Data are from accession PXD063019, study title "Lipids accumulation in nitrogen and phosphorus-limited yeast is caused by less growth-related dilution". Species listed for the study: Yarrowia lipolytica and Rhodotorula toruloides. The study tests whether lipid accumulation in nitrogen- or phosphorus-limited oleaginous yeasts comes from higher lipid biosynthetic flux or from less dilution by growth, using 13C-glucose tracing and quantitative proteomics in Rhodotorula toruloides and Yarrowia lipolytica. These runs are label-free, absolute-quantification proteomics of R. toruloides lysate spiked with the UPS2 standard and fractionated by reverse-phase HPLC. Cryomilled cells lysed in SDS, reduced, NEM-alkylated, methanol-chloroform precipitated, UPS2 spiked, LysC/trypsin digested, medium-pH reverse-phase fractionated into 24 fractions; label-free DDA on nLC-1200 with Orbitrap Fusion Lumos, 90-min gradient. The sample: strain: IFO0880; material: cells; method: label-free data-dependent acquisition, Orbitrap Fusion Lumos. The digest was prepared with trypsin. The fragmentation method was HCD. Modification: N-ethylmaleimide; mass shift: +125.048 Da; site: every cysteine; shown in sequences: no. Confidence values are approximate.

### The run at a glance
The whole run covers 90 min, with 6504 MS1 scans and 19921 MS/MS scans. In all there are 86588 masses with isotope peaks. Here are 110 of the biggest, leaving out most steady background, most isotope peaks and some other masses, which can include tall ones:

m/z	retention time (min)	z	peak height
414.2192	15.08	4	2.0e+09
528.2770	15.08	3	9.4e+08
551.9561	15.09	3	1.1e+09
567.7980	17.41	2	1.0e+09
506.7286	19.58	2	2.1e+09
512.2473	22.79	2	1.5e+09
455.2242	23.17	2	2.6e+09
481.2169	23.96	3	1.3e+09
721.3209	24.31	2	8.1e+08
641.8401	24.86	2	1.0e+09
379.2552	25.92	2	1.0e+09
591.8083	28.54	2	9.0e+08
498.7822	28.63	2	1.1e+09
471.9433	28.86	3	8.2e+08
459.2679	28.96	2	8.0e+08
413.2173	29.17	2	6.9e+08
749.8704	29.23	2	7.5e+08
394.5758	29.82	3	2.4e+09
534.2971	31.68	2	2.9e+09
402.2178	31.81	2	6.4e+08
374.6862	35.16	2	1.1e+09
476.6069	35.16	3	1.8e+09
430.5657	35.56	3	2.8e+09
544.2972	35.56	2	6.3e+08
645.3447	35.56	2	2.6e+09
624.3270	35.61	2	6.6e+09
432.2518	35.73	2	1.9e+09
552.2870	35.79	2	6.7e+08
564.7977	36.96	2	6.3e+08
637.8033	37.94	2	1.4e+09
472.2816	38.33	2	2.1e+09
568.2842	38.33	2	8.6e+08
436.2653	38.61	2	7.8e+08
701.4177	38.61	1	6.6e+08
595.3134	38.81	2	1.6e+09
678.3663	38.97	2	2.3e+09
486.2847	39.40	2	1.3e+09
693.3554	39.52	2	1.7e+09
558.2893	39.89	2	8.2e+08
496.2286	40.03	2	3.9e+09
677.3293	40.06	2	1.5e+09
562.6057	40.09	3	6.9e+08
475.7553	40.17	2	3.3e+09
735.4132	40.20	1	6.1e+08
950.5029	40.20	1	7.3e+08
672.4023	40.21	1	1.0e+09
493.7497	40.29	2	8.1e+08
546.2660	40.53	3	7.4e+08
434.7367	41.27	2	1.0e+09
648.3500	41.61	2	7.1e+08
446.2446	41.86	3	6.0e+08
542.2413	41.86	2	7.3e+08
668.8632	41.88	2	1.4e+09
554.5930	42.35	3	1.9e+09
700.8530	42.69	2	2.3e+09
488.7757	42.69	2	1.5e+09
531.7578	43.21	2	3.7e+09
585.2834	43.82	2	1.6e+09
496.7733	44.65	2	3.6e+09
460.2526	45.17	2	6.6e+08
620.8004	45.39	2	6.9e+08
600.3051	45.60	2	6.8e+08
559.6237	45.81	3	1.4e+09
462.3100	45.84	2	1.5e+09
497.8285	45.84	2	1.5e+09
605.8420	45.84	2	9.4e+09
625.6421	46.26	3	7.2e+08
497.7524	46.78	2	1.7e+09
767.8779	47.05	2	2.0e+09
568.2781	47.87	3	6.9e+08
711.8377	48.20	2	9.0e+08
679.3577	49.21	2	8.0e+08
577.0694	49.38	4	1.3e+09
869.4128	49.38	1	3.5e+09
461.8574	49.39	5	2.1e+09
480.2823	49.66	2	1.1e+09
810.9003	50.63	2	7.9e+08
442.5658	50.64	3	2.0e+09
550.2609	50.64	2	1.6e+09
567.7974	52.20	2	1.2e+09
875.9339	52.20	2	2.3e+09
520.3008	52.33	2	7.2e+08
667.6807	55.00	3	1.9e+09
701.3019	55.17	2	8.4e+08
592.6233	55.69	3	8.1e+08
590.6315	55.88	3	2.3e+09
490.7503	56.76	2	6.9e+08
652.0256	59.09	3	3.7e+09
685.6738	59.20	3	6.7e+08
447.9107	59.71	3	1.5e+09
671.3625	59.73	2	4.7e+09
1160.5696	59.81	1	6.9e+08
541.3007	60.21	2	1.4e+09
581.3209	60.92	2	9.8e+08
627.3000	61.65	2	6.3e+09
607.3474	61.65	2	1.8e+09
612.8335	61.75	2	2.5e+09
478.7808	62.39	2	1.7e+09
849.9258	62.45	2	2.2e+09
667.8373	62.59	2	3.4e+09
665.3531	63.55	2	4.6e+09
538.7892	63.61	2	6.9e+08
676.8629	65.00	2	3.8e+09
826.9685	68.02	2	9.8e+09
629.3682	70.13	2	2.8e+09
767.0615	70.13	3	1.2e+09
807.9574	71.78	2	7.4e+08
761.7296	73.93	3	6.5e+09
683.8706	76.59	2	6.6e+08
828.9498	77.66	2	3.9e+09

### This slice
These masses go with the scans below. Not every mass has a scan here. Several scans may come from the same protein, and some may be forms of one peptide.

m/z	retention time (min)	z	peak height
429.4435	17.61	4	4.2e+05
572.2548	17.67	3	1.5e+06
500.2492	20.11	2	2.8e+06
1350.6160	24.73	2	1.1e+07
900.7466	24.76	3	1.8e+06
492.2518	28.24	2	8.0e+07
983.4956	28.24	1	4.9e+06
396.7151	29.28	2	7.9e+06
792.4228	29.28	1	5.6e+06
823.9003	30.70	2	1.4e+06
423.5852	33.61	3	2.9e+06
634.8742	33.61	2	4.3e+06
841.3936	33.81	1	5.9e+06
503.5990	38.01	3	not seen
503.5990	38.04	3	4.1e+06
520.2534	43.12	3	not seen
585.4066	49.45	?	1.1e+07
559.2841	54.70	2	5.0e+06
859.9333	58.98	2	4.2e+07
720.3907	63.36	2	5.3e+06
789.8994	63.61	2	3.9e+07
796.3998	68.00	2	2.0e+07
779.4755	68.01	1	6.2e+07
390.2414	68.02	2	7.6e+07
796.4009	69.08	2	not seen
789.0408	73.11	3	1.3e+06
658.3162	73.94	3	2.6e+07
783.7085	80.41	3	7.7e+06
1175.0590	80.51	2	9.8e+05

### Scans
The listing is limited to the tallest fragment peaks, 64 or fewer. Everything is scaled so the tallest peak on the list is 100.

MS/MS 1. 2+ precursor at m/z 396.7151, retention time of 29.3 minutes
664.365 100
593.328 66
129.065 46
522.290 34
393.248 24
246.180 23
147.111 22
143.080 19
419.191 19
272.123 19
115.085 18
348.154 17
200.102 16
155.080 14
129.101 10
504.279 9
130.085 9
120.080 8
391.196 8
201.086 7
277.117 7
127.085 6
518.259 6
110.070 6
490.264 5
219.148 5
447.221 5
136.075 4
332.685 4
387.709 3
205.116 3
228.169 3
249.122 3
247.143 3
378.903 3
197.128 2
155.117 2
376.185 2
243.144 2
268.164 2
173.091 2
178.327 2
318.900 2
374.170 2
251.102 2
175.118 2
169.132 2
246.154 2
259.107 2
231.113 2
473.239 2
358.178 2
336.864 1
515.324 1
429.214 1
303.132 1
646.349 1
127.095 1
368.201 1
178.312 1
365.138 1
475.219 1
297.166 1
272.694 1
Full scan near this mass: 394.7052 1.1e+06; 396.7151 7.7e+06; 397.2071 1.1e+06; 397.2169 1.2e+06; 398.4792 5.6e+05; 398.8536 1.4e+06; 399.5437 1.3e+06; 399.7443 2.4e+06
Peak assignments: 664.365 -> y6, 593.328 -> y5, 129.065 -> b2, 522.290 -> y4, 393.248 -> y3, 246.180 -> y2, 147.111 -> y1, 143.080 -> int(AA), 419.191 -> int(AAEF), 272.123 -> int(AAE), 115.085 -> int(AA-CO), 348.154 -> int(AEF), 200.102 -> b3, 129.101 -> y1-H2O, 504.279 -> y4-H2O, 130.085 -> y1-NH3, 120.080 -> immonium F, 201.086 -> int(AE), 277.117 -> int(EF), 219.148 -> int(FV-CO), 447.221 -> int(AEFV), 332.685 -> y6^2+, 387.709 -> prec-H2O^2+, 228.169 -> y2-H2O, 249.122 -> int(EF-CO), 247.143 -> int(FV), 376.185 -> int(EFV), 173.091 -> int(AE-CO), 259.107 -> int(EF-H2O), 646.349 -> y6-H2O, 368.201 -> y7^2+, 297.166 -> y5^2+
Candidate peptides:
1) GAAAEFVK, 0.99
Protein: BY PROTMAP: gi|472584894|gb|EMS22469.1| ATP-binding cassette, subfamily B (MDR/TAP), member 1 [Rhodosporidium toruloides NP11] gi|647400971|emb|CDR46869.1| RHTO0S13e02740g1_1 [Rhodosporidium torulo... (FGENESH: predicted gene_18.8, A0A0K3CVY7)

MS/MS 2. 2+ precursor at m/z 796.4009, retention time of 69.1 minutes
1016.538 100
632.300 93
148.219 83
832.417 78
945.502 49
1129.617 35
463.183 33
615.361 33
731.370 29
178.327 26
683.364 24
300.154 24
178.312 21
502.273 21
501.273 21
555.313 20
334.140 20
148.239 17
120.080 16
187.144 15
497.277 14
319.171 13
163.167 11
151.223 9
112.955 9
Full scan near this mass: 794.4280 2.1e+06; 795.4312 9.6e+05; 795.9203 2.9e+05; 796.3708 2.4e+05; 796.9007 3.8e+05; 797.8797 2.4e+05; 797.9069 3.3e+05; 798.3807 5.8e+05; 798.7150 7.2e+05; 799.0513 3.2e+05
Peak assignments: 1016.538 -> y10, 632.300 -> y6, 832.417 -> y8, 945.502 -> y9, 1129.617 -> y11, 463.183 -> b4, 731.370 -> y7, 334.140 -> b3, 120.080 -> immonium F, 319.171 -> y3
Candidate peptides:
1) FDAEIALTVPSESGR, 0.99
Protein: BY PROTMAP: gi|472586036|gb|EMS23578.1| ribosome biogenesis ATPase [Rhodosporidium toruloides NP11] gi|647395561|emb|CDR37070.1| RHTO0S02e10418g1_1 [Rhodosporidium toruloides] (FGENESH: predicted gene_1.122, A0A0K3CAU1)

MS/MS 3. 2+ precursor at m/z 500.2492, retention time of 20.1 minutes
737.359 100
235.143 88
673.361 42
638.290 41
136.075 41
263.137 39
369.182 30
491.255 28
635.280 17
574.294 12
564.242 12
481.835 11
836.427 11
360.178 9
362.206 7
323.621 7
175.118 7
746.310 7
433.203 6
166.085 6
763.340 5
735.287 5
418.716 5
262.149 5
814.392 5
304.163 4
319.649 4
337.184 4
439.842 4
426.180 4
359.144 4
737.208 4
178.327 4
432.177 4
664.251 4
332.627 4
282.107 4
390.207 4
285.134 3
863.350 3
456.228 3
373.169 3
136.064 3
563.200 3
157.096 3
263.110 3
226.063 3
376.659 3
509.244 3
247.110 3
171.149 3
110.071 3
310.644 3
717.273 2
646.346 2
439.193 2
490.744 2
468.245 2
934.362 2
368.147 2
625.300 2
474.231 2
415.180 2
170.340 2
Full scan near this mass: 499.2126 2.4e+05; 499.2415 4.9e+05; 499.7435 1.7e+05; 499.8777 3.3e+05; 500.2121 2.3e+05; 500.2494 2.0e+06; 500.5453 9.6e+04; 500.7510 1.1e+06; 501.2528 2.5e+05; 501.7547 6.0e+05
Peak assignments: 737.359 -> y6, 235.143 -> a2, 673.361 -> y6-CH4SO, 638.290 -> y5, 136.075 -> immonium Y, 263.137 -> b2, 369.182 -> y6^2+, 491.255 -> y4, 574.294 -> y5-CH4SO, 836.427 -> y7, 360.178 -> y6-H2O^2+, 362.206 -> b3, 175.118 -> y1, 418.716 -> y7^2+, 262.149 -> y2, 319.649 -> y5^2+, 337.184 -> y6-CH4SO^2+, 390.207 -> y3, 509.244 -> b4, 247.110 -> int(VM(+15.99)), 310.644 -> y5-H2O^2+, 468.245 -> prec-CH4SO^2+, 474.231 -> y4-NH3
Candidate peptides:
1) YVVM(+15.99)TQSR, 0.99
Protein: Prolyl endopeptidase (AAT19DRAFT_14232, A0A2T0AB22)

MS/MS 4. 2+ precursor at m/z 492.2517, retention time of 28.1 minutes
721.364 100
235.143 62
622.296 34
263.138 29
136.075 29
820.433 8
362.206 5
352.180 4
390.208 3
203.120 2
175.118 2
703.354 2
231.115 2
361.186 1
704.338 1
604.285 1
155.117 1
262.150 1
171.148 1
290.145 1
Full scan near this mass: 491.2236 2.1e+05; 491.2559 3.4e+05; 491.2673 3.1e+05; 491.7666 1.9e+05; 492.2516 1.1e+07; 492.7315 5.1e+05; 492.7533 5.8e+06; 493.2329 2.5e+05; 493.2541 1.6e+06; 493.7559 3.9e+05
Relative to scan 3, the neutral mass is about 15.99 Da lighter. Shared peaks include scan 3's b2, b3, y1, y2 and y3. Shifted by that mass, divided by the ion's charge: that scan's y5 to 622.296, y6 to 721.364, y6^2+ to 361.186, y7 to 820.433.
Peak assignments: 721.364 -> y6, 235.143 -> a2, 622.296 -> y5, 263.138 -> b2, 136.075 -> immonium Y, 820.433 -> y7, 362.206 -> b3, 352.180 -> y6-H2O^2+, 390.208 -> y3, 203.120 -> int(VM-CO), 175.118 -> y1, 703.354 -> y6-H2O, 231.115 -> int(VM), 361.186 -> y6^2+, 704.338 -> b6-H2O, 604.285 -> y5-H2O, 262.150 -> y2
Candidate peptides:
1) YVVMTQSR, 0.99
Protein: Prolyl endopeptidase (AAT19DRAFT_14232, A0A2T0AB22)

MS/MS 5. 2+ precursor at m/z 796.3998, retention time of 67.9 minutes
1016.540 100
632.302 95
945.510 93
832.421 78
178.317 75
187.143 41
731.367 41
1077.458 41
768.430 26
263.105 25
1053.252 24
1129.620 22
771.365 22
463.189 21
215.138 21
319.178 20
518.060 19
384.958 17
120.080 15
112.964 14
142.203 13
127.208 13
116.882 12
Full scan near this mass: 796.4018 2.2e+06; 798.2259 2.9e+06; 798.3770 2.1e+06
Same precursor as scan 2. The peaks in common include that scan's b4, y3, y6, y7, y8, y9, y10 and y11.
Peak assignments: 1016.540 -> y10, 632.302 -> y6, 945.510 -> y9, 832.421 -> y8, 187.143 -> int(LT-CO), 731.367 -> y7, 263.105 -> b2, 1129.620 -> y11, 463.189 -> b4, 215.138 -> int(LT), 319.178 -> y3, 120.080 -> immonium F
Candidate peptides:
1) FDAEIALTVPSESGR, 0.99
Protein: BY PROTMAP: gi|472586036|gb|EMS23578.1| ribosome biogenesis ATPase [Rhodosporidium toruloides NP11] gi|647395561|emb|CDR37070.1| RHTO0S02e10418g1_1 [Rhodosporidium toruloides] (FGENESH: predicted gene_1.122, A0A0K3CAU1)

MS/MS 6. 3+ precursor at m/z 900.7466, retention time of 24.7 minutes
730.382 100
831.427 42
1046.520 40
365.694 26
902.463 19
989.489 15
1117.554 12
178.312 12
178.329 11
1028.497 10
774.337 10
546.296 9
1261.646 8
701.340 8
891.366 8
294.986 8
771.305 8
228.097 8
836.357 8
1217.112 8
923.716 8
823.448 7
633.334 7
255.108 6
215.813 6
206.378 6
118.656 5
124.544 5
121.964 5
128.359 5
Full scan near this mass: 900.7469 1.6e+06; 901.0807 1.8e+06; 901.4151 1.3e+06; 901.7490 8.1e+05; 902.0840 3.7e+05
Peak assignments: 730.382 -> y7, 831.427 -> y8, 1046.520 -> y11, 365.694 -> y7^2+, 902.463 -> y9, 989.489 -> y10, 1117.554 -> y12, 546.296 -> y5, 701.340 -> y16-H2O^2+, 228.097 -> b3-H2O, 633.334 -> y6
Candidate peptides:
1) ASSSTGTGTGTGTGTGGTGSAGSATPSGVQSR, 0.90
Protein: CnHHK4 protein (AAT19DRAFT_11443, A0A2S9ZWT2)

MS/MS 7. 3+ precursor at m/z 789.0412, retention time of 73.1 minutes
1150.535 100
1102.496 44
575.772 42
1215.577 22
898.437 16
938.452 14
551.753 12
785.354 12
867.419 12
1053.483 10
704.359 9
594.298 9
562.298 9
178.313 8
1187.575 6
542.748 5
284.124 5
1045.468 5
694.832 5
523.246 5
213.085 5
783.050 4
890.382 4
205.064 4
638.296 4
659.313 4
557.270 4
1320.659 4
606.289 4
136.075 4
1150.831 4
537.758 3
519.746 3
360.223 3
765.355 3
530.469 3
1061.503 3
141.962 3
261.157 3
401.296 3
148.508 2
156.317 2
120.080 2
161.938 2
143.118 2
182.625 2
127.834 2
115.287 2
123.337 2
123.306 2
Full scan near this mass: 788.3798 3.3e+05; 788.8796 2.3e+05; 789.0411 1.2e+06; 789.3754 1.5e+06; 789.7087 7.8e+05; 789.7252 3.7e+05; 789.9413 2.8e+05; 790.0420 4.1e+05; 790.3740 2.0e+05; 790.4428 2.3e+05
Peak assignments: 1150.535 -> y11, 1102.496 -> b10, 575.772 -> y11^2+, 1215.577 -> b11, 898.437 -> b8, 938.452 -> y9, 551.753 -> b10^2+, 785.354 -> b7, 867.419 -> y8, 1053.483 -> y10, 704.359 -> y7, 542.748 -> b10-H2O^2+, 284.124 -> int(PDA), 1045.468 -> b9, 523.246 -> b9^2+, 213.085 -> int(PD), 783.050 -> prec-H2O^3+, 205.064 -> int(M(+15.99)G), 638.296 -> b6, 1320.659 -> y13, 136.075 -> immonium Y, 360.223 -> y4, 261.157 -> y3, 120.080 -> immonium F
Candidate peptides:
1) SANIHDFIM(+15.99)GLPDAYNTEVGGK, 0.99
Protein: BY PROTMAP: gi|472584894|gb|EMS22469.1| ATP-binding cassette, subfamily B (MDR/TAP), member 1 [Rhodosporidium toruloides NP11] gi|647400971|emb|CDR46869.1| RHTO0S13e02740g1_1 [Rhodosporidium torulo... (FGENESH: predicted gene_18.8, A0A0K3CVY7)

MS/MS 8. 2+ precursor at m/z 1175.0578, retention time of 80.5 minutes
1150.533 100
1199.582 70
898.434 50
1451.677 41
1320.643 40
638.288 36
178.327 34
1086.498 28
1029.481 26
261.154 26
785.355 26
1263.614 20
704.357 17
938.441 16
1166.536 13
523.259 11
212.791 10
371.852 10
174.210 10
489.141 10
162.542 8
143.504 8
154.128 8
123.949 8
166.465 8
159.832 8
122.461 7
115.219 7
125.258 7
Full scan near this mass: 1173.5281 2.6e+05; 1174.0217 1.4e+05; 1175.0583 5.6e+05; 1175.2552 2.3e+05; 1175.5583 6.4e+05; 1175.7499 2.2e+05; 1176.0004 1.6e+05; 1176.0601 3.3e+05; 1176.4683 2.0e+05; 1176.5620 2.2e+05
Against scan 7, this peptide measures about 16.00 Da lighter. The peaks in common include scan 7's b6, b7, b8, y3, y7, y11 and y13. Moved by the same mass: scan 7's b9 to 1029.481, b10 to 1086.498, b11 to 1199.582.
Peak assignments: 1150.533 -> y11, 1199.582 -> b11, 898.434 -> b8, 1451.677 -> y14, 1320.643 -> y13, 638.288 -> b6, 1086.498 -> b10, 1029.481 -> b9, 261.154 -> y3, 785.355 -> b7, 1263.614 -> y12, 704.357 -> y7, 1166.536 -> prec-NH3^2+, 523.259 -> b5
Candidate peptides:
1) SANIHDFIMGLPDAYNTEVGGK, 0.90
Protein: BY PROTMAP: gi|472584894|gb|EMS22469.1| ATP-binding cassette, subfamily B (MDR/TAP), member 1 [Rhodosporidium toruloides NP11] gi|647400971|emb|CDR46869.1| RHTO0S13e02740g1_1 [Rhodosporidium torulo... (FGENESH: predicted gene_18.8, A0A0K3CVY7)

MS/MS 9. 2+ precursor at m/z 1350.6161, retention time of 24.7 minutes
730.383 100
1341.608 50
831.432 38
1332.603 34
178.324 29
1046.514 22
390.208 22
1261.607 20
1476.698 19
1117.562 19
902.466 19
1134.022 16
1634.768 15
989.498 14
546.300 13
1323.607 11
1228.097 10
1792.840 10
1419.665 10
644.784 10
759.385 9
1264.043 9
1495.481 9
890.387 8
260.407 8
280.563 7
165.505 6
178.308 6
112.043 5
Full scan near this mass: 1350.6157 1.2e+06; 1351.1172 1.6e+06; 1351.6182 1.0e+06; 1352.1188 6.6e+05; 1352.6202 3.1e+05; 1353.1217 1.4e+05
The same neutral mass as scan 6, at another charge and at about the same time. Shared peaks include scan 6's y5, y7, y8, y9, y10, y11 and y12.
Peak assignments: 730.383 -> y7, 1341.608 -> prec-H2O^2+, 831.432 -> y8, 1046.514 -> y11, 390.208 -> y3, 1261.607 -> y14, 1476.698 -> y17, 1117.562 -> y12, 902.466 -> y9, 1134.022 -> y27^2+, 1634.768 -> y19, 989.498 -> y10, 546.300 -> y5, 1792.840 -> y21, 1419.665 -> y16, 890.387 -> b11-H2O
Candidate peptides:
1) ASSSTGTGTGTGTGTGGTGSAGSATPSGVQSR, 0.90
Protein: CnHHK4 protein (AAT19DRAFT_11443, A0A2S9ZWT2)

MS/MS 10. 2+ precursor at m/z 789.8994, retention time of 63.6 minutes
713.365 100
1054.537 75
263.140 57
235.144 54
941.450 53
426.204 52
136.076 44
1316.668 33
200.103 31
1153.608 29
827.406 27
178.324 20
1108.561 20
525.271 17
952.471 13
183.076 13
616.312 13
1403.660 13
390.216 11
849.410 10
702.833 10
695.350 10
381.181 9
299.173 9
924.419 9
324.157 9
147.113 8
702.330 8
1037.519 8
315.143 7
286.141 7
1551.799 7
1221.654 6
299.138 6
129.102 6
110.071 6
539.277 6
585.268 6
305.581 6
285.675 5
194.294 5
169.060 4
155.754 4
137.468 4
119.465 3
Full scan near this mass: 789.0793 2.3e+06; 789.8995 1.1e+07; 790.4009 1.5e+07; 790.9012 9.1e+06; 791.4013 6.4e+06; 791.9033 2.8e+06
Peak assignments: 713.365 -> y6, 1054.537 -> y9, 263.140 -> b2, 235.144 -> a2, 941.450 -> y8, 426.204 -> b3, 136.076 -> immonium Y, 1316.668 -> y11, 1153.608 -> y10, 827.406 -> y7, 525.271 -> b4, 616.312 -> y5, 390.216 -> y3, 849.410 -> b7-NH3, 695.350 -> y6-H2O, 381.181 -> int(PPEG), 924.419 -> y8-NH3, 324.157 -> int(PPE), 147.113 -> y1, 1037.519 -> y9-NH3, 129.102 -> y1-H2O
Candidate peptides:
1) VYYVLNNPPEGWK, 0.99
Protein: NADH-cytochrome b5 reductase (FGENESH: predicted gene_3.399, A0A0K3CBS1)

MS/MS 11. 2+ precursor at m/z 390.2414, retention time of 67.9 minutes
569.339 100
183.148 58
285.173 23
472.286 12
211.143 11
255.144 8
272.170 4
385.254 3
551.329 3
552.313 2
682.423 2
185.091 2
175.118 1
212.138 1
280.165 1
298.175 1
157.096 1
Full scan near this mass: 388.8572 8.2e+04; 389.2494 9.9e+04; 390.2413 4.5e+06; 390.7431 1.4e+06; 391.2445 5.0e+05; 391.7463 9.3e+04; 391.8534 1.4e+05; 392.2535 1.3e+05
Peak assignments: 569.339 -> y5, 183.148 -> a2, 285.173 -> y5^2+, 472.286 -> y4, 211.143 -> b2, 255.144 -> y2-NH3, 272.170 -> y2, 385.254 -> y3, 551.329 -> y5-H2O, 552.313 -> y5-NH3, 682.423 -> y6, 185.091 -> int(PS), 175.118 -> y1, 280.165 -> int(LPS-H2O), 298.175 -> int(LPS), 157.096 -> int(PS-CO)
Candidate peptides:
1) PLPSLPR, 0.85
2) LPPSLPR, 0.05

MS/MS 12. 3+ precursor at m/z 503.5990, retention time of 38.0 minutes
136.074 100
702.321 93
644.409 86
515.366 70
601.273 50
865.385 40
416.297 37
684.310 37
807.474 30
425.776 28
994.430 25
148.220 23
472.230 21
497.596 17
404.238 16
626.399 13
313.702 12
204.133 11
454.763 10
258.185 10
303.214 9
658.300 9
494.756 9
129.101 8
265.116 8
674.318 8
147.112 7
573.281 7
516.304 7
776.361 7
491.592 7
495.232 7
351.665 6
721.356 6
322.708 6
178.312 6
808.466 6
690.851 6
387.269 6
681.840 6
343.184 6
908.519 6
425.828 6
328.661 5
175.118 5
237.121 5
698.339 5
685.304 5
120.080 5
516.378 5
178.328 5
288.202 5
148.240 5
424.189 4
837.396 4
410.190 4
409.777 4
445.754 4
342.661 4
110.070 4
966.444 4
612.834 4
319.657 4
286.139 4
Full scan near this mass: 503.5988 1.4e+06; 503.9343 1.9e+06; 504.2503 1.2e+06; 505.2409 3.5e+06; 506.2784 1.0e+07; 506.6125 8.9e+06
Peak assignments: 136.074 -> immonium Y, 702.321 -> b5, 644.409 -> y5, 515.366 -> y4, 601.273 -> b4, 865.385 -> b6, 416.297 -> y3, 684.310 -> b5-H2O, 807.474 -> y6, 994.430 -> b7, 472.230 -> b3, 497.596 -> prec-H2O^3+, 404.238 -> y6^2+, 626.399 -> y5-H2O, 313.702 -> y5-H2O^2+, 454.763 -> y7^2+, 258.185 -> y4^2+, 303.214 -> y2, 129.101 -> y1-H2O, 265.116 -> int(TY), 147.112 -> y1, 573.281 -> a4, 351.665 -> b5^2+, 322.708 -> y5^2+, 681.840 -> b10^2+, 343.184 -> b2, 908.519 -> y7, 237.121 -> int(TY-CO), 424.189 -> b6-H2O^2+, 445.754 -> y7-H2O^2+, 342.661 -> b5-H2O^2+
Candidate peptides:
1) RWEETYEVIRK, 0.99
Protein: Endonuclease III homolog (NTH1, A0A2T0A6G1)

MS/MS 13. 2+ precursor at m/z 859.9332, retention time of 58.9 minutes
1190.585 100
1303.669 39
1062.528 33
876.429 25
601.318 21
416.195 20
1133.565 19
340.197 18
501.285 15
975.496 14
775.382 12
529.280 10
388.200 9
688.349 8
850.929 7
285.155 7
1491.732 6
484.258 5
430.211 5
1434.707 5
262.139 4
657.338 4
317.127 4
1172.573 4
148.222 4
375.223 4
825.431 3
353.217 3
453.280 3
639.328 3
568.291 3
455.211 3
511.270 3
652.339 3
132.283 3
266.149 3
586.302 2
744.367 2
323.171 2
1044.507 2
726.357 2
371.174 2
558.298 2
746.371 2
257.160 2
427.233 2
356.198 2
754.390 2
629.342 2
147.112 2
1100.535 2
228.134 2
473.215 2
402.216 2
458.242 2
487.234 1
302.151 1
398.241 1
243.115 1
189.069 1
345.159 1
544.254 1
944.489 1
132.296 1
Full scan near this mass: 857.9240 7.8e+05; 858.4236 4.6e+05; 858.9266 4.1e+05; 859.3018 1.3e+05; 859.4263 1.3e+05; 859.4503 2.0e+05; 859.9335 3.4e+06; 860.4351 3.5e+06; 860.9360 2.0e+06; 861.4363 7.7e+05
Peak assignments: 1190.585 -> y12, 1303.669 -> y13, 1062.528 -> y10, 876.429 -> y8, 601.318 -> y5, 416.195 -> b5, 1133.565 -> y11, 501.285 -> a6, 975.496 -> y9, 775.382 -> y7, 529.280 -> b6, 388.200 -> a5, 688.349 -> y6, 850.929 -> prec-H2O^2+, 285.155 -> b4, 1491.732 -> y15, 1434.707 -> y14, 262.139 -> y2, 657.338 -> b8, 1172.573 -> y12-H2O, 375.223 -> y3, 825.431 -> b10-H2O, 639.328 -> b8-H2O, 568.291 -> b7-H2O, 455.211 -> int(PELD), 511.270 -> b6-H2O, 652.339 -> y13^2+, 586.302 -> b7, 744.367 -> b9, 726.357 -> b9-H2O, 746.371 -> y15^2+, 257.160 -> a4, 629.342 -> a8, 147.112 -> y1, 1100.535 -> b13-H2O, 228.134 -> b3, 487.234 -> y4-NH3, 302.151 -> int(GMI), 189.069 -> int(GM), 345.159 -> int(GVGM), 944.489 -> b11
Candidate peptides:
1) AGVGMIGASVTSSPELDK, 0.99
Protein: GTP cyclohydrolase II (FGENESH: predicted gene_2.563, A0A0K3C9F8)

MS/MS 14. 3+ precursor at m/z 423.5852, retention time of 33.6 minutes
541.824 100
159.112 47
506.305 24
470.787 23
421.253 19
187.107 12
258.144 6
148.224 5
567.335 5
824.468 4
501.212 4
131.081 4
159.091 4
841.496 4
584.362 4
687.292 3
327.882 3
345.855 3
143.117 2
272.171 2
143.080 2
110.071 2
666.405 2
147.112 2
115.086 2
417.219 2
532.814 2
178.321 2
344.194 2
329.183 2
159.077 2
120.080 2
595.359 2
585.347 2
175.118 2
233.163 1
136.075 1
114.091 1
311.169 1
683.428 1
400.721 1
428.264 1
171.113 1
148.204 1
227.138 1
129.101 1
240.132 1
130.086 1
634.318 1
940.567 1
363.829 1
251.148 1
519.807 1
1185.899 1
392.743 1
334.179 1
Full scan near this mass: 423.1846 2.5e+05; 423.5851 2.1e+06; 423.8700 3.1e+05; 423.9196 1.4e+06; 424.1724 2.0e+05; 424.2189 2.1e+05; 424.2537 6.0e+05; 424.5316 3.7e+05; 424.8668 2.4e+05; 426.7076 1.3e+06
Peak assignments: 541.824 -> y11^2+, 159.112 -> a2, 506.305 -> y10^2+, 470.787 -> y9^2+, 421.253 -> y8^2+, 187.107 -> b2, 258.144 -> b3, 567.335 -> y5-NH3, 824.468 -> y8-NH3, 131.081 -> int(GT-CO), 841.496 -> y8, 584.362 -> y5, 143.117 -> int(VA-CO), 272.171 -> y2, 143.080 -> int(AA), 666.405 -> y6-NH3, 115.086 -> int(AA-CO), 532.814 -> y11-H2O^2+, 329.183 -> b4, 159.077 -> int(GT), 175.118 -> y1, 311.169 -> b4-H2O, 683.428 -> y6, 171.113 -> int(VA), 240.132 -> b3-H2O, 940.567 -> y9, 392.743 -> y7^2+
Candidate peptides:
1) SVAAVGTVGVRPR, 0.99
Protein: BY PROTMAP: gi|472585609|gb|EMS23160.1| regulatory protein Ral2 [Rhodosporidium toruloides NP11] gi|647400705|emb|CDR46396.1| RHTO0S12e04038g1_1 [Rhodosporidium toruloides] (FGENESH: predicted gene_14.99, A0A0K3CNW6)

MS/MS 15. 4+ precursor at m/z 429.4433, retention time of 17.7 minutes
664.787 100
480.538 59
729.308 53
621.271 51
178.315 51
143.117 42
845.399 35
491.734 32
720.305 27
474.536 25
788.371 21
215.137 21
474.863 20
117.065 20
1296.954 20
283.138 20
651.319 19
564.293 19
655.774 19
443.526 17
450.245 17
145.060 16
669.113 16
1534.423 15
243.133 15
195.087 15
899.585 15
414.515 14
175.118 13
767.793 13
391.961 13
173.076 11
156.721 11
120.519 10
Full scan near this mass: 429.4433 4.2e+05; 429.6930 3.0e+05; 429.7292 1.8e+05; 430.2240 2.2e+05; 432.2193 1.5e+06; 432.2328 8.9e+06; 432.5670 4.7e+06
Peak assignments: 664.787 -> y12^2+, 729.308 -> y13^2+, 621.271 -> y11^2+, 845.399 -> y7, 491.734 -> y8^2+, 720.305 -> y13-H2O^2+, 788.371 -> y6, 215.137 -> int(LE-CO), 117.065 -> a2, 651.319 -> y5, 564.293 -> y4, 655.774 -> y12-H2O^2+, 443.526 -> y12^3+, 450.245 -> y3, 145.060 -> b2, 243.133 -> int(LE), 195.087 -> int(HG), 414.515 -> y11^3+, 175.118 -> y1
Candidate peptides:
1) SGLESGSDHGHSNFQR, 0.99
Protein: BY PROTMAP: gi|472585609|gb|EMS23160.1| regulatory protein Ral2 [Rhodosporidium toruloides NP11] gi|647400705|emb|CDR46396.1| RHTO0S12e04038g1_1 [Rhodosporidium toruloides] (FGENESH: predicted gene_14.99, A0A0K3CNW6)

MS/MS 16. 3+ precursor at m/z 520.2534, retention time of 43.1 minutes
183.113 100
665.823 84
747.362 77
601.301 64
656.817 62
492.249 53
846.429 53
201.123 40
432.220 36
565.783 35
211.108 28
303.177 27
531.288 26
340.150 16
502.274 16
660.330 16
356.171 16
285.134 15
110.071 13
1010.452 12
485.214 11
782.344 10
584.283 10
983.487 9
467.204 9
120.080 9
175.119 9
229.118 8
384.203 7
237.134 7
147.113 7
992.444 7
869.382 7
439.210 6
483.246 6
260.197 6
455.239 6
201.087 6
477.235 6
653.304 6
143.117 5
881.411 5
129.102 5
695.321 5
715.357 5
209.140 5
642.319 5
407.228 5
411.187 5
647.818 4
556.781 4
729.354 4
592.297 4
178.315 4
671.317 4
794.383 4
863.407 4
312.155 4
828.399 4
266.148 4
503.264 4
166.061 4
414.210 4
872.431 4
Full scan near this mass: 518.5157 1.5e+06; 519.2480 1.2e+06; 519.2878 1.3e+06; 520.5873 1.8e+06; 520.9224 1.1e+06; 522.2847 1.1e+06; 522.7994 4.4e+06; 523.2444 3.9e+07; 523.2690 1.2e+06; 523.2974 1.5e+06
Peak assignments: 665.823 -> y11^2+, 747.362 -> y6, 601.301 -> y10^2+, 656.817 -> y11-H2O^2+, 492.249 -> y8^2+, 846.429 -> y7, 201.123 -> a2, 432.220 -> y3, 565.783 -> y9^2+, 211.108 -> b2-H2O, 303.177 -> y2, 531.288 -> y4, 340.150 -> b3-H2O, 660.330 -> y5, 356.171 -> int(AFH), 285.134 -> int(FH), 110.071 -> immonium H, 1010.452 -> b9-H2O, 485.214 -> int(EAFH), 983.487 -> y8, 120.080 -> immonium F, 175.119 -> y1, 229.118 -> b2, 384.203 -> int(FHV), 237.134 -> int(HV), 483.246 -> y8-H2O^2+, 455.239 -> int(AFHV), 201.087 -> int(EA), 881.411 -> b8-H2O, 695.321 -> b6-H2O, 715.357 -> y12^2+, 209.140 -> int(HV-CO), 642.319 -> y5-H2O, 411.187 -> b4-H2O, 556.781 -> y9-H2O^2+, 729.354 -> y6-H2O, 592.297 -> y10-H2O^2+, 794.383 -> b7-H2O, 266.148 -> y4^2+, 414.210 -> y3-H2O
Candidate peptides:
1) EVEAFHVSEVEQR, 0.99
Protein: CnHHK4 protein (AAT19DRAFT_11443, A0A2S9ZWT2)

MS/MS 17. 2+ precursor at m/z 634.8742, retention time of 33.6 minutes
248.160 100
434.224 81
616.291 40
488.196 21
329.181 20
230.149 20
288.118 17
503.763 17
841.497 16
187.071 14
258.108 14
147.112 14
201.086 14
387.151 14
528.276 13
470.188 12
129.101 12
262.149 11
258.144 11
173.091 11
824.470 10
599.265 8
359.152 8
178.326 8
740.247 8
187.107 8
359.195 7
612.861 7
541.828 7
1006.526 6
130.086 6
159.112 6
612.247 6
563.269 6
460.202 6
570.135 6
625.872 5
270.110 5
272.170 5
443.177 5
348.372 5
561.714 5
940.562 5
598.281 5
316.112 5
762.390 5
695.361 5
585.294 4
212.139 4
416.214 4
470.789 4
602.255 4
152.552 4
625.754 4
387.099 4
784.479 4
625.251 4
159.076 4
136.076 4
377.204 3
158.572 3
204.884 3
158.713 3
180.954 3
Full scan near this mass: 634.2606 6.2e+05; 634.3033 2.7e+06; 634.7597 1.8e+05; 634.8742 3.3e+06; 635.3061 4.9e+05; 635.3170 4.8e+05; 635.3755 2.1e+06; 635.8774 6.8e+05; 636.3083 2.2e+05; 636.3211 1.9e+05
The same neutral mass as scan 14, at another charge and at about the same time. Shared peaks include that scan's b2, b3, b4, y2, y8, y9, y9^2+ and y11^2+.
Peak assignments: 329.181 -> b4, 230.149 -> a3, 841.497 -> y8, 258.144 -> b3, 824.470 -> y8-NH3, 187.107 -> b2, 541.828 -> y11^2+, 159.112 -> a2, 625.872 -> prec-H2O^2+, 272.170 -> y2, 940.562 -> y9, 470.789 -> y9^2+, 784.479 -> y7
Candidate peptides:
1) SVAAVGTVGVRPR, 0.95
Protein: BY PROTMAP: gi|472585609|gb|EMS23160.1| regulatory protein Ral2 [Rhodosporidium toruloides NP11] gi|647400705|emb|CDR46396.1| RHTO0S12e04038g1_1 [Rhodosporidium toruloides] (FGENESH: predicted gene_14.99, A0A0K3CNW6)

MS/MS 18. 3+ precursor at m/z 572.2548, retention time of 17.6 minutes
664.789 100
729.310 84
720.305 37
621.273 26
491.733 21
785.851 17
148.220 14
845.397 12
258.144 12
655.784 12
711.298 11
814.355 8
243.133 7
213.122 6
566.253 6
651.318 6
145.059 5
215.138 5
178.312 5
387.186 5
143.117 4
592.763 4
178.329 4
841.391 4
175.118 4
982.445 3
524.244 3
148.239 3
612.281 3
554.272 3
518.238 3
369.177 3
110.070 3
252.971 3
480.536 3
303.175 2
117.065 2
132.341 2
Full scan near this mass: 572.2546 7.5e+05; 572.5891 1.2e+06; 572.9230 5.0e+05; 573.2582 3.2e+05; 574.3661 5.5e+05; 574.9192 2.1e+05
Same neutral mass as scan 15, at another charge and at about the same time. The peaks in common include scan 15's b2, y1, y5, y7, y8^2+, y11^2+, y12^2+ and y13^2+.
Peak assignments: 664.789 -> y12^2+, 729.310 -> y13^2+, 720.305 -> y13-H2O^2+, 621.273 -> y11^2+, 491.733 -> y8^2+, 785.851 -> y14^2+, 845.397 -> y7, 258.144 -> b3, 655.784 -> y12-H2O^2+, 814.355 -> y15^2+, 243.133 -> int(LE), 566.253 -> prec-H2O^3+, 651.318 -> y5, 145.059 -> b2, 215.138 -> int(LE-CO), 387.186 -> b4, 592.763 -> y10^2+, 175.118 -> y1, 982.445 -> y8, 369.177 -> b4-H2O, 110.070 -> immonium H, 303.175 -> y2, 117.065 -> a2
Candidate peptides:
1) SGLESGSDHGHSNFQR, 0.99
Protein: BY PROTMAP: gi|472585609|gb|EMS23160.1| regulatory protein Ral2 [Rhodosporidium toruloides NP11] gi|647400705|emb|CDR46396.1| RHTO0S12e04038g1_1 [Rhodosporidium toruloides] (FGENESH: predicted gene_14.99, A0A0K3CNW6)

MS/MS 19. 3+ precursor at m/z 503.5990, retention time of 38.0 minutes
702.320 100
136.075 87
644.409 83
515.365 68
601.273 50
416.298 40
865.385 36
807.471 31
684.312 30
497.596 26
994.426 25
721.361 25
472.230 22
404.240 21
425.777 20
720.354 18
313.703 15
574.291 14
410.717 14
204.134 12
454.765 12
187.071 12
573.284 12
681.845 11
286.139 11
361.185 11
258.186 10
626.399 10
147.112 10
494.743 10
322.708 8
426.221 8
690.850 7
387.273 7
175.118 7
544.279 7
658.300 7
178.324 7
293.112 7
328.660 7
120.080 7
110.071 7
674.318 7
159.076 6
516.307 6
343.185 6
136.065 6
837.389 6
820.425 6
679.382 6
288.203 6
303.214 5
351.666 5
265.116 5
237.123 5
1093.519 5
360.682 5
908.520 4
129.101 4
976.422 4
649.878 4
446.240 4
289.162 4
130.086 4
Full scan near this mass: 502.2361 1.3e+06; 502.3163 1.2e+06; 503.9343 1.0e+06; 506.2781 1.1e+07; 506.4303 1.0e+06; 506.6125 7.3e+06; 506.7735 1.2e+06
Same precursor as scan 12 and at about the same time. The peaks in common include scan 12's y4, y4^2+, y5, y5^2+, y6, y6^2+, y7 and y7^2+.
Peak assignments: 702.320 -> b5, 136.075 -> immonium Y, 644.409 -> y5, 515.365 -> y4, 601.273 -> b4, 416.298 -> y3, 865.385 -> b6, 807.471 -> y6, 684.312 -> b5-H2O, 497.596 -> prec-H2O^3+, 994.426 -> b7, 472.230 -> b3, 404.240 -> y6^2+, 313.703 -> y5-H2O^2+, 454.765 -> y7^2+, 681.845 -> b10^2+, 258.186 -> y4^2+, 626.399 -> y5-H2O, 147.112 -> y1, 322.708 -> y5^2+, 293.112 -> int(YE), 343.185 -> b2, 837.389 -> a6, 303.214 -> y2, 351.666 -> b5^2+, 908.520 -> y7, 129.101 -> y1-H2O, 976.422 -> b7-H2O, 130.086 -> y1-NH3
Candidate peptides:
1) RWEETYEVIRK, 0.99
Protein: Endonuclease III homolog (NTH1, A0A2T0A6G1)
Looks chimeric with: DAVFFHGGR (2+), giving 175.118 -> y1, 187.071 -> b2, 286.139 -> b3, 289.162 -> y3, 426.221 -> y4, 720.354 -> y6

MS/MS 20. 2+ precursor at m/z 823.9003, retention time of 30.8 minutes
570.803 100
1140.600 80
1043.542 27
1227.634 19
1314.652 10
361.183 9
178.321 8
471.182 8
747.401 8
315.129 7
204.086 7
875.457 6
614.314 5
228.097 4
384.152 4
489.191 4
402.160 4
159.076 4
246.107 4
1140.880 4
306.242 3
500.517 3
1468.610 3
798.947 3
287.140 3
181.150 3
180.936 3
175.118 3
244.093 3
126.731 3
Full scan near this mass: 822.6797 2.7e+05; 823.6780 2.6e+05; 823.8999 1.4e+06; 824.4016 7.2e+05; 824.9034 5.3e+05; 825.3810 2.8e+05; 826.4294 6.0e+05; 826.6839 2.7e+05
Peak assignments: none
Candidate peptides: unassigned

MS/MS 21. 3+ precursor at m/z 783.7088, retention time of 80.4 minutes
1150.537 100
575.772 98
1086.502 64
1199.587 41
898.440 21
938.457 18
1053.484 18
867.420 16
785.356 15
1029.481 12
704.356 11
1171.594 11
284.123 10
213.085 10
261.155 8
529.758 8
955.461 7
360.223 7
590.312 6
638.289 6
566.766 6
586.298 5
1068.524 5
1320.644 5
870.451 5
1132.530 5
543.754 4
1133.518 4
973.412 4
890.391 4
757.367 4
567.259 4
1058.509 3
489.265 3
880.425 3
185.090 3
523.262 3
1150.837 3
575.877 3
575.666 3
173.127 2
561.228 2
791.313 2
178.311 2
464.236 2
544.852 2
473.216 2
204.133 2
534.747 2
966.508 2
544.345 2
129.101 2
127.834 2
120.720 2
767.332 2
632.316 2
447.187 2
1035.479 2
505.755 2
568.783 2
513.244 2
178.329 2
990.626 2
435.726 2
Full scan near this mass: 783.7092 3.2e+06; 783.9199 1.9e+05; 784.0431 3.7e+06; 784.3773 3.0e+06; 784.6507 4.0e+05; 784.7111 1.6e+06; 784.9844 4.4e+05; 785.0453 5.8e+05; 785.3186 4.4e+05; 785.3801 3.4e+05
The same neutral mass as scan 8, at another charge and at about the same time. Recurring here: that scan's b8, b9, b10, b11, y3, y7, y11 and y13.
Peak assignments: 1150.537 -> y11, 575.772 -> y11^2+, 1086.502 -> b10, 1199.587 -> b11, 898.440 -> b8, 938.457 -> y9, 1053.484 -> y10, 867.420 -> y8, 785.356 -> b7, 1029.481 -> b9, 704.356 -> y7, 1171.594 -> a11, 284.123 -> int(PDA), 213.085 -> int(PD), 261.155 -> y3, 360.223 -> y4, 590.312 -> y6, 638.289 -> b6, 566.766 -> y11-H2O^2+, 1320.644 -> y13, 870.451 -> a8, 1132.530 -> y11-H2O, 543.754 -> b10^2+, 1133.518 -> y11-NH3, 757.367 -> a7, 567.259 -> y11-NH3^2+, 1058.509 -> a10, 489.265 -> y5, 185.090 -> int(PD-CO), 523.262 -> b5, 561.228 -> int(PDAYN), 204.133 -> y2, 534.747 -> b10-H2O^2+, 129.101 -> y1-H2O, 632.316 -> y12^2+, 447.187 -> int(PDAY), 1035.479 -> y10-H2O, 513.244 -> int(IHDF)
Candidate peptides:
1) SANIHDFIMGLPDAYNTEVGGK, 0.99
Protein: BY PROTMAP: gi|472584894|gb|EMS22469.1| ATP-binding cassette, subfamily B (MDR/TAP), member 1 [Rhodosporidium toruloides NP11] gi|647400971|emb|CDR46869.1| RHTO0S13e02740g1_1 [Rhodosporidium torulo... (FGENESH: predicted gene_18.8, A0A0K3CVY7)

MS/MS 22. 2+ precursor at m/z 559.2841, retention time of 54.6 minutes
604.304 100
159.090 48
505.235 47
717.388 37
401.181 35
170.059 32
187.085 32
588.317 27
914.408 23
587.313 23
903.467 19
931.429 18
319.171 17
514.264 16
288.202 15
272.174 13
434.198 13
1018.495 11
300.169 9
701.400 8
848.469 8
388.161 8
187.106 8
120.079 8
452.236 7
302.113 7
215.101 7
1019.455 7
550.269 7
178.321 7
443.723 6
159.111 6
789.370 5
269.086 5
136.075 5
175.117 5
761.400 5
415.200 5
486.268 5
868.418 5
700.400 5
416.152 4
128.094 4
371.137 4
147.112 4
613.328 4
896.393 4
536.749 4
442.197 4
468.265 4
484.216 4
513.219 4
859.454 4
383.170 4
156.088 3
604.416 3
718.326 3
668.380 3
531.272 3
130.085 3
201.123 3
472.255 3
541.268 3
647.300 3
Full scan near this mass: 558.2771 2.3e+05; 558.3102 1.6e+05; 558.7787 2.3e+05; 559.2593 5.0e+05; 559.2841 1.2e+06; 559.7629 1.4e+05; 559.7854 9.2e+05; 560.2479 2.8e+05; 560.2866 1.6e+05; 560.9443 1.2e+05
Peak assignments: 604.304 -> y6, 159.090 -> immonium W, 505.235 -> y5, 717.388 -> y7, 401.181 -> b3, 903.467 -> y8, 319.171 -> y3, 514.264 -> b4, 272.174 -> int(WI-CO), 434.198 -> y4, 1018.495 -> y9, 300.169 -> int(WI), 187.106 -> a2, 452.236 -> y8^2+, 302.113 -> int(DW), 215.101 -> b2, 443.723 -> y8-NH3^2+, 175.117 -> y1, 415.200 -> int(DWI), 486.268 -> a4, 868.418 -> b8-H2O, 613.328 -> b5, 383.170 -> b3-H2O
Candidate peptides:
1) VDWIVADSGR, 0.99
Protein: CnHHK4 protein (AAT19DRAFT_11443, A0A2S9ZWT2)

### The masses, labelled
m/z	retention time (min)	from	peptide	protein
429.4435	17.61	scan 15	SGLESGSDHGHSNFQR	BY PROTMAP: gi|472585609|gb|EMS23160.1| regulatory protein Ral2 [Rhodosporidium toruloides NP11] gi|647400705|emb|CDR46396.1| RHTO0S12e04038g1_1 [Rhodosporidium toruloides] (A0A0K3CNW6)
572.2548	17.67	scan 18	SGLESGSDHGHSNFQR	BY PROTMAP: gi|472585609|gb|EMS23160.1| regulatory protein Ral2 [Rhodosporidium toruloides NP11] gi|647400705|emb|CDR46396.1| RHTO0S12e04038g1_1 [Rhodosporidium toruloides] (A0A0K3CNW6)
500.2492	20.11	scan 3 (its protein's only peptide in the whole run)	YVVM(+15.99)TQSR	Prolyl endopeptidase (A0A2T0AB22) (rests on one peptide)
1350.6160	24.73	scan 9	ASSSTGTGTGTGTGTGGTGSAGSATPSGVQSR	CnHHK4 protein (A0A2S9ZWT2)
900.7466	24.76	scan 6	ASSSTGTGTGTGTGTGGTGSAGSATPSGVQSR	CnHHK4 protein (A0A2S9ZWT2)
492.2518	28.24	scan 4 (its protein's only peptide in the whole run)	YVVMTQSR	Prolyl endopeptidase (A0A2T0AB22) (rests on one peptide)
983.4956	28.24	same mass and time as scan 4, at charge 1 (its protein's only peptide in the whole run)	YVVMTQSR	Prolyl endopeptidase (A0A2T0AB22) (rests on one peptide)
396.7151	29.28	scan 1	GAAAEFVK	BY PROTMAP: gi|472584894|gb|EMS22469.1| ATP-binding cassette, subfamily B (MDR/TAP), member 1 [Rhodosporidium toruloides NP11] gi|647400971|emb|CDR46869.1| RHTO0S13e02740g1_1 [Rhodosporidium torulo... (A0A0K3CVY7)
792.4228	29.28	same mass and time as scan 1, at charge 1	GAAAEFVK	BY PROTMAP: gi|472584894|gb|EMS22469.1| ATP-binding cassette, subfamily B (MDR/TAP), member 1 [Rhodosporidium toruloides NP11] gi|647400971|emb|CDR46869.1| RHTO0S13e02740g1_1 [Rhodosporidium torulo... (A0A0K3CVY7)
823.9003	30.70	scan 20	unknown	-
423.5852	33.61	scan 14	SVAAVGTVGVRPR	BY PROTMAP: gi|472585609|gb|EMS23160.1| regulatory protein Ral2 [Rhodosporidium toruloides NP11] gi|647400705|emb|CDR46396.1| RHTO0S12e04038g1_1 [Rhodosporidium toruloides] (A0A0K3CNW6)
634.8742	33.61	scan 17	SVAAVGTVGVRPR	BY PROTMAP: gi|472585609|gb|EMS23160.1| regulatory protein Ral2 [Rhodosporidium toruloides NP11] gi|647400705|emb|CDR46396.1| RHTO0S12e04038g1_1 [Rhodosporidium toruloides] (A0A0K3CNW6)
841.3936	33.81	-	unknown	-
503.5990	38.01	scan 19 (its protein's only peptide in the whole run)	RWEETYEVIRK	NTH1 (rests on one peptide)
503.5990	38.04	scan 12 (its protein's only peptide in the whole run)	RWEETYEVIRK	NTH1 (rests on one peptide)
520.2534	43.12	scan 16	EVEAFHVSEVEQR	CnHHK4 protein (A0A2S9ZWT2)
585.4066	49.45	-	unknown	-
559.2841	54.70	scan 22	VDWIVADSGR	CnHHK4 protein (A0A2S9ZWT2)
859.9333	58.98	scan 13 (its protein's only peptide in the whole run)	AGVGMIGASVTSSPELDK	GTP cyclohydrolase II (A0A0K3C9F8) (rests on one peptide)
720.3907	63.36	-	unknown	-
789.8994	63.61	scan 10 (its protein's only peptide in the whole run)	VYYVLNNPPEGWK	NADH-cytochrome b5 reductase (A0A0K3CBS1) (rests on one peptide)
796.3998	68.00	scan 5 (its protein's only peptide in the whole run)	FDAEIALTVPSESGR	BY PROTMAP: gi|472586036|gb|EMS23578.1| ribosome biogenesis ATPase [Rhodosporidium toruloides NP11] gi|647395561|emb|CDR37070.1| RHTO0S02e10418g1_1 [Rhodosporidium toruloides] (A0A0K3CAU1) (rests on one peptide)
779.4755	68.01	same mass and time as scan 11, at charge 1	PLPSLPR	-
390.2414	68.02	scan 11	PLPSLPR	-
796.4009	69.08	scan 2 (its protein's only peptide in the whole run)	FDAEIALTVPSESGR	BY PROTMAP: gi|472586036|gb|EMS23578.1| ribosome biogenesis ATPase [Rhodosporidium toruloides NP11] gi|647395561|emb|CDR37070.1| RHTO0S02e10418g1_1 [Rhodosporidium toruloides] (A0A0K3CAU1) (rests on one peptide)
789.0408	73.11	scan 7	SANIHDFIM(+15.99)GLPDAYNTEVGGK	BY PROTMAP: gi|472584894|gb|EMS22469.1| ATP-binding cassette, subfamily B (MDR/TAP), member 1 [Rhodosporidium toruloides NP11] gi|647400971|emb|CDR46869.1| RHTO0S13e02740g1_1 [Rhodosporidium torulo... (A0A0K3CVY7)
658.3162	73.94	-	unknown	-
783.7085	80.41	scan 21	SANIHDFIMGLPDAYNTEVGGK	BY PROTMAP: gi|472584894|gb|EMS22469.1| ATP-binding cassette, subfamily B (MDR/TAP), member 1 [Rhodosporidium toruloides NP11] gi|647400971|emb|CDR46869.1| RHTO0S13e02740g1_1 [Rhodosporidium torulo... (A0A0K3CVY7)
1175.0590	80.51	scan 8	SANIHDFIMGLPDAYNTEVGGK	BY PROTMAP: gi|472584894|gb|EMS22469.1| ATP-binding cassette, subfamily B (MDR/TAP), member 1 [Rhodosporidium toruloides NP11] gi|647400971|emb|CDR46869.1| RHTO0S13e02740g1_1 [Rhodosporidium torulo... (A0A0K3CVY7)

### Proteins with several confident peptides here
- Scans 1, 7, 8 and 21: 2 peptides of BY PROTMAP: gi|472584894|gb|EMS22469.1| ATP-binding cassette, subfamily B (MDR/TAP), member 1 [Rhodosporidium toruloides NP11] gi|647400971|emb|CDR46869.1| RHTO0S13e02740g1_1 [Rhodosporidium torulo... (FGENESH: predicted gene_18.8, A0A0K3CVY7). These scans cover residues 1201-1208 and 1353-1374 of its 1482 residues.
- Scans 6, 9, 16 and 22: 3 peptides of CnHHK4 protein (AAT19DRAFT_11443, A0A2S9ZWT2). These scans cover residues 75-106, 2044-2056 and 2204-2213 of its 2546 residues.
- Scans 14, 15, 17 and 18: 2 peptides of BY PROTMAP: gi|472585609|gb|EMS23160.1| regulatory protein Ral2 [Rhodosporidium toruloides NP11] gi|647400705|emb|CDR46396.1| RHTO0S12e04038g1_1 [Rhodosporidium toruloides] (FGENESH: predicted gene_14.99, A0A0K3CNW6). These scans cover residues 231-243 and 669-684 of its 1018 residues.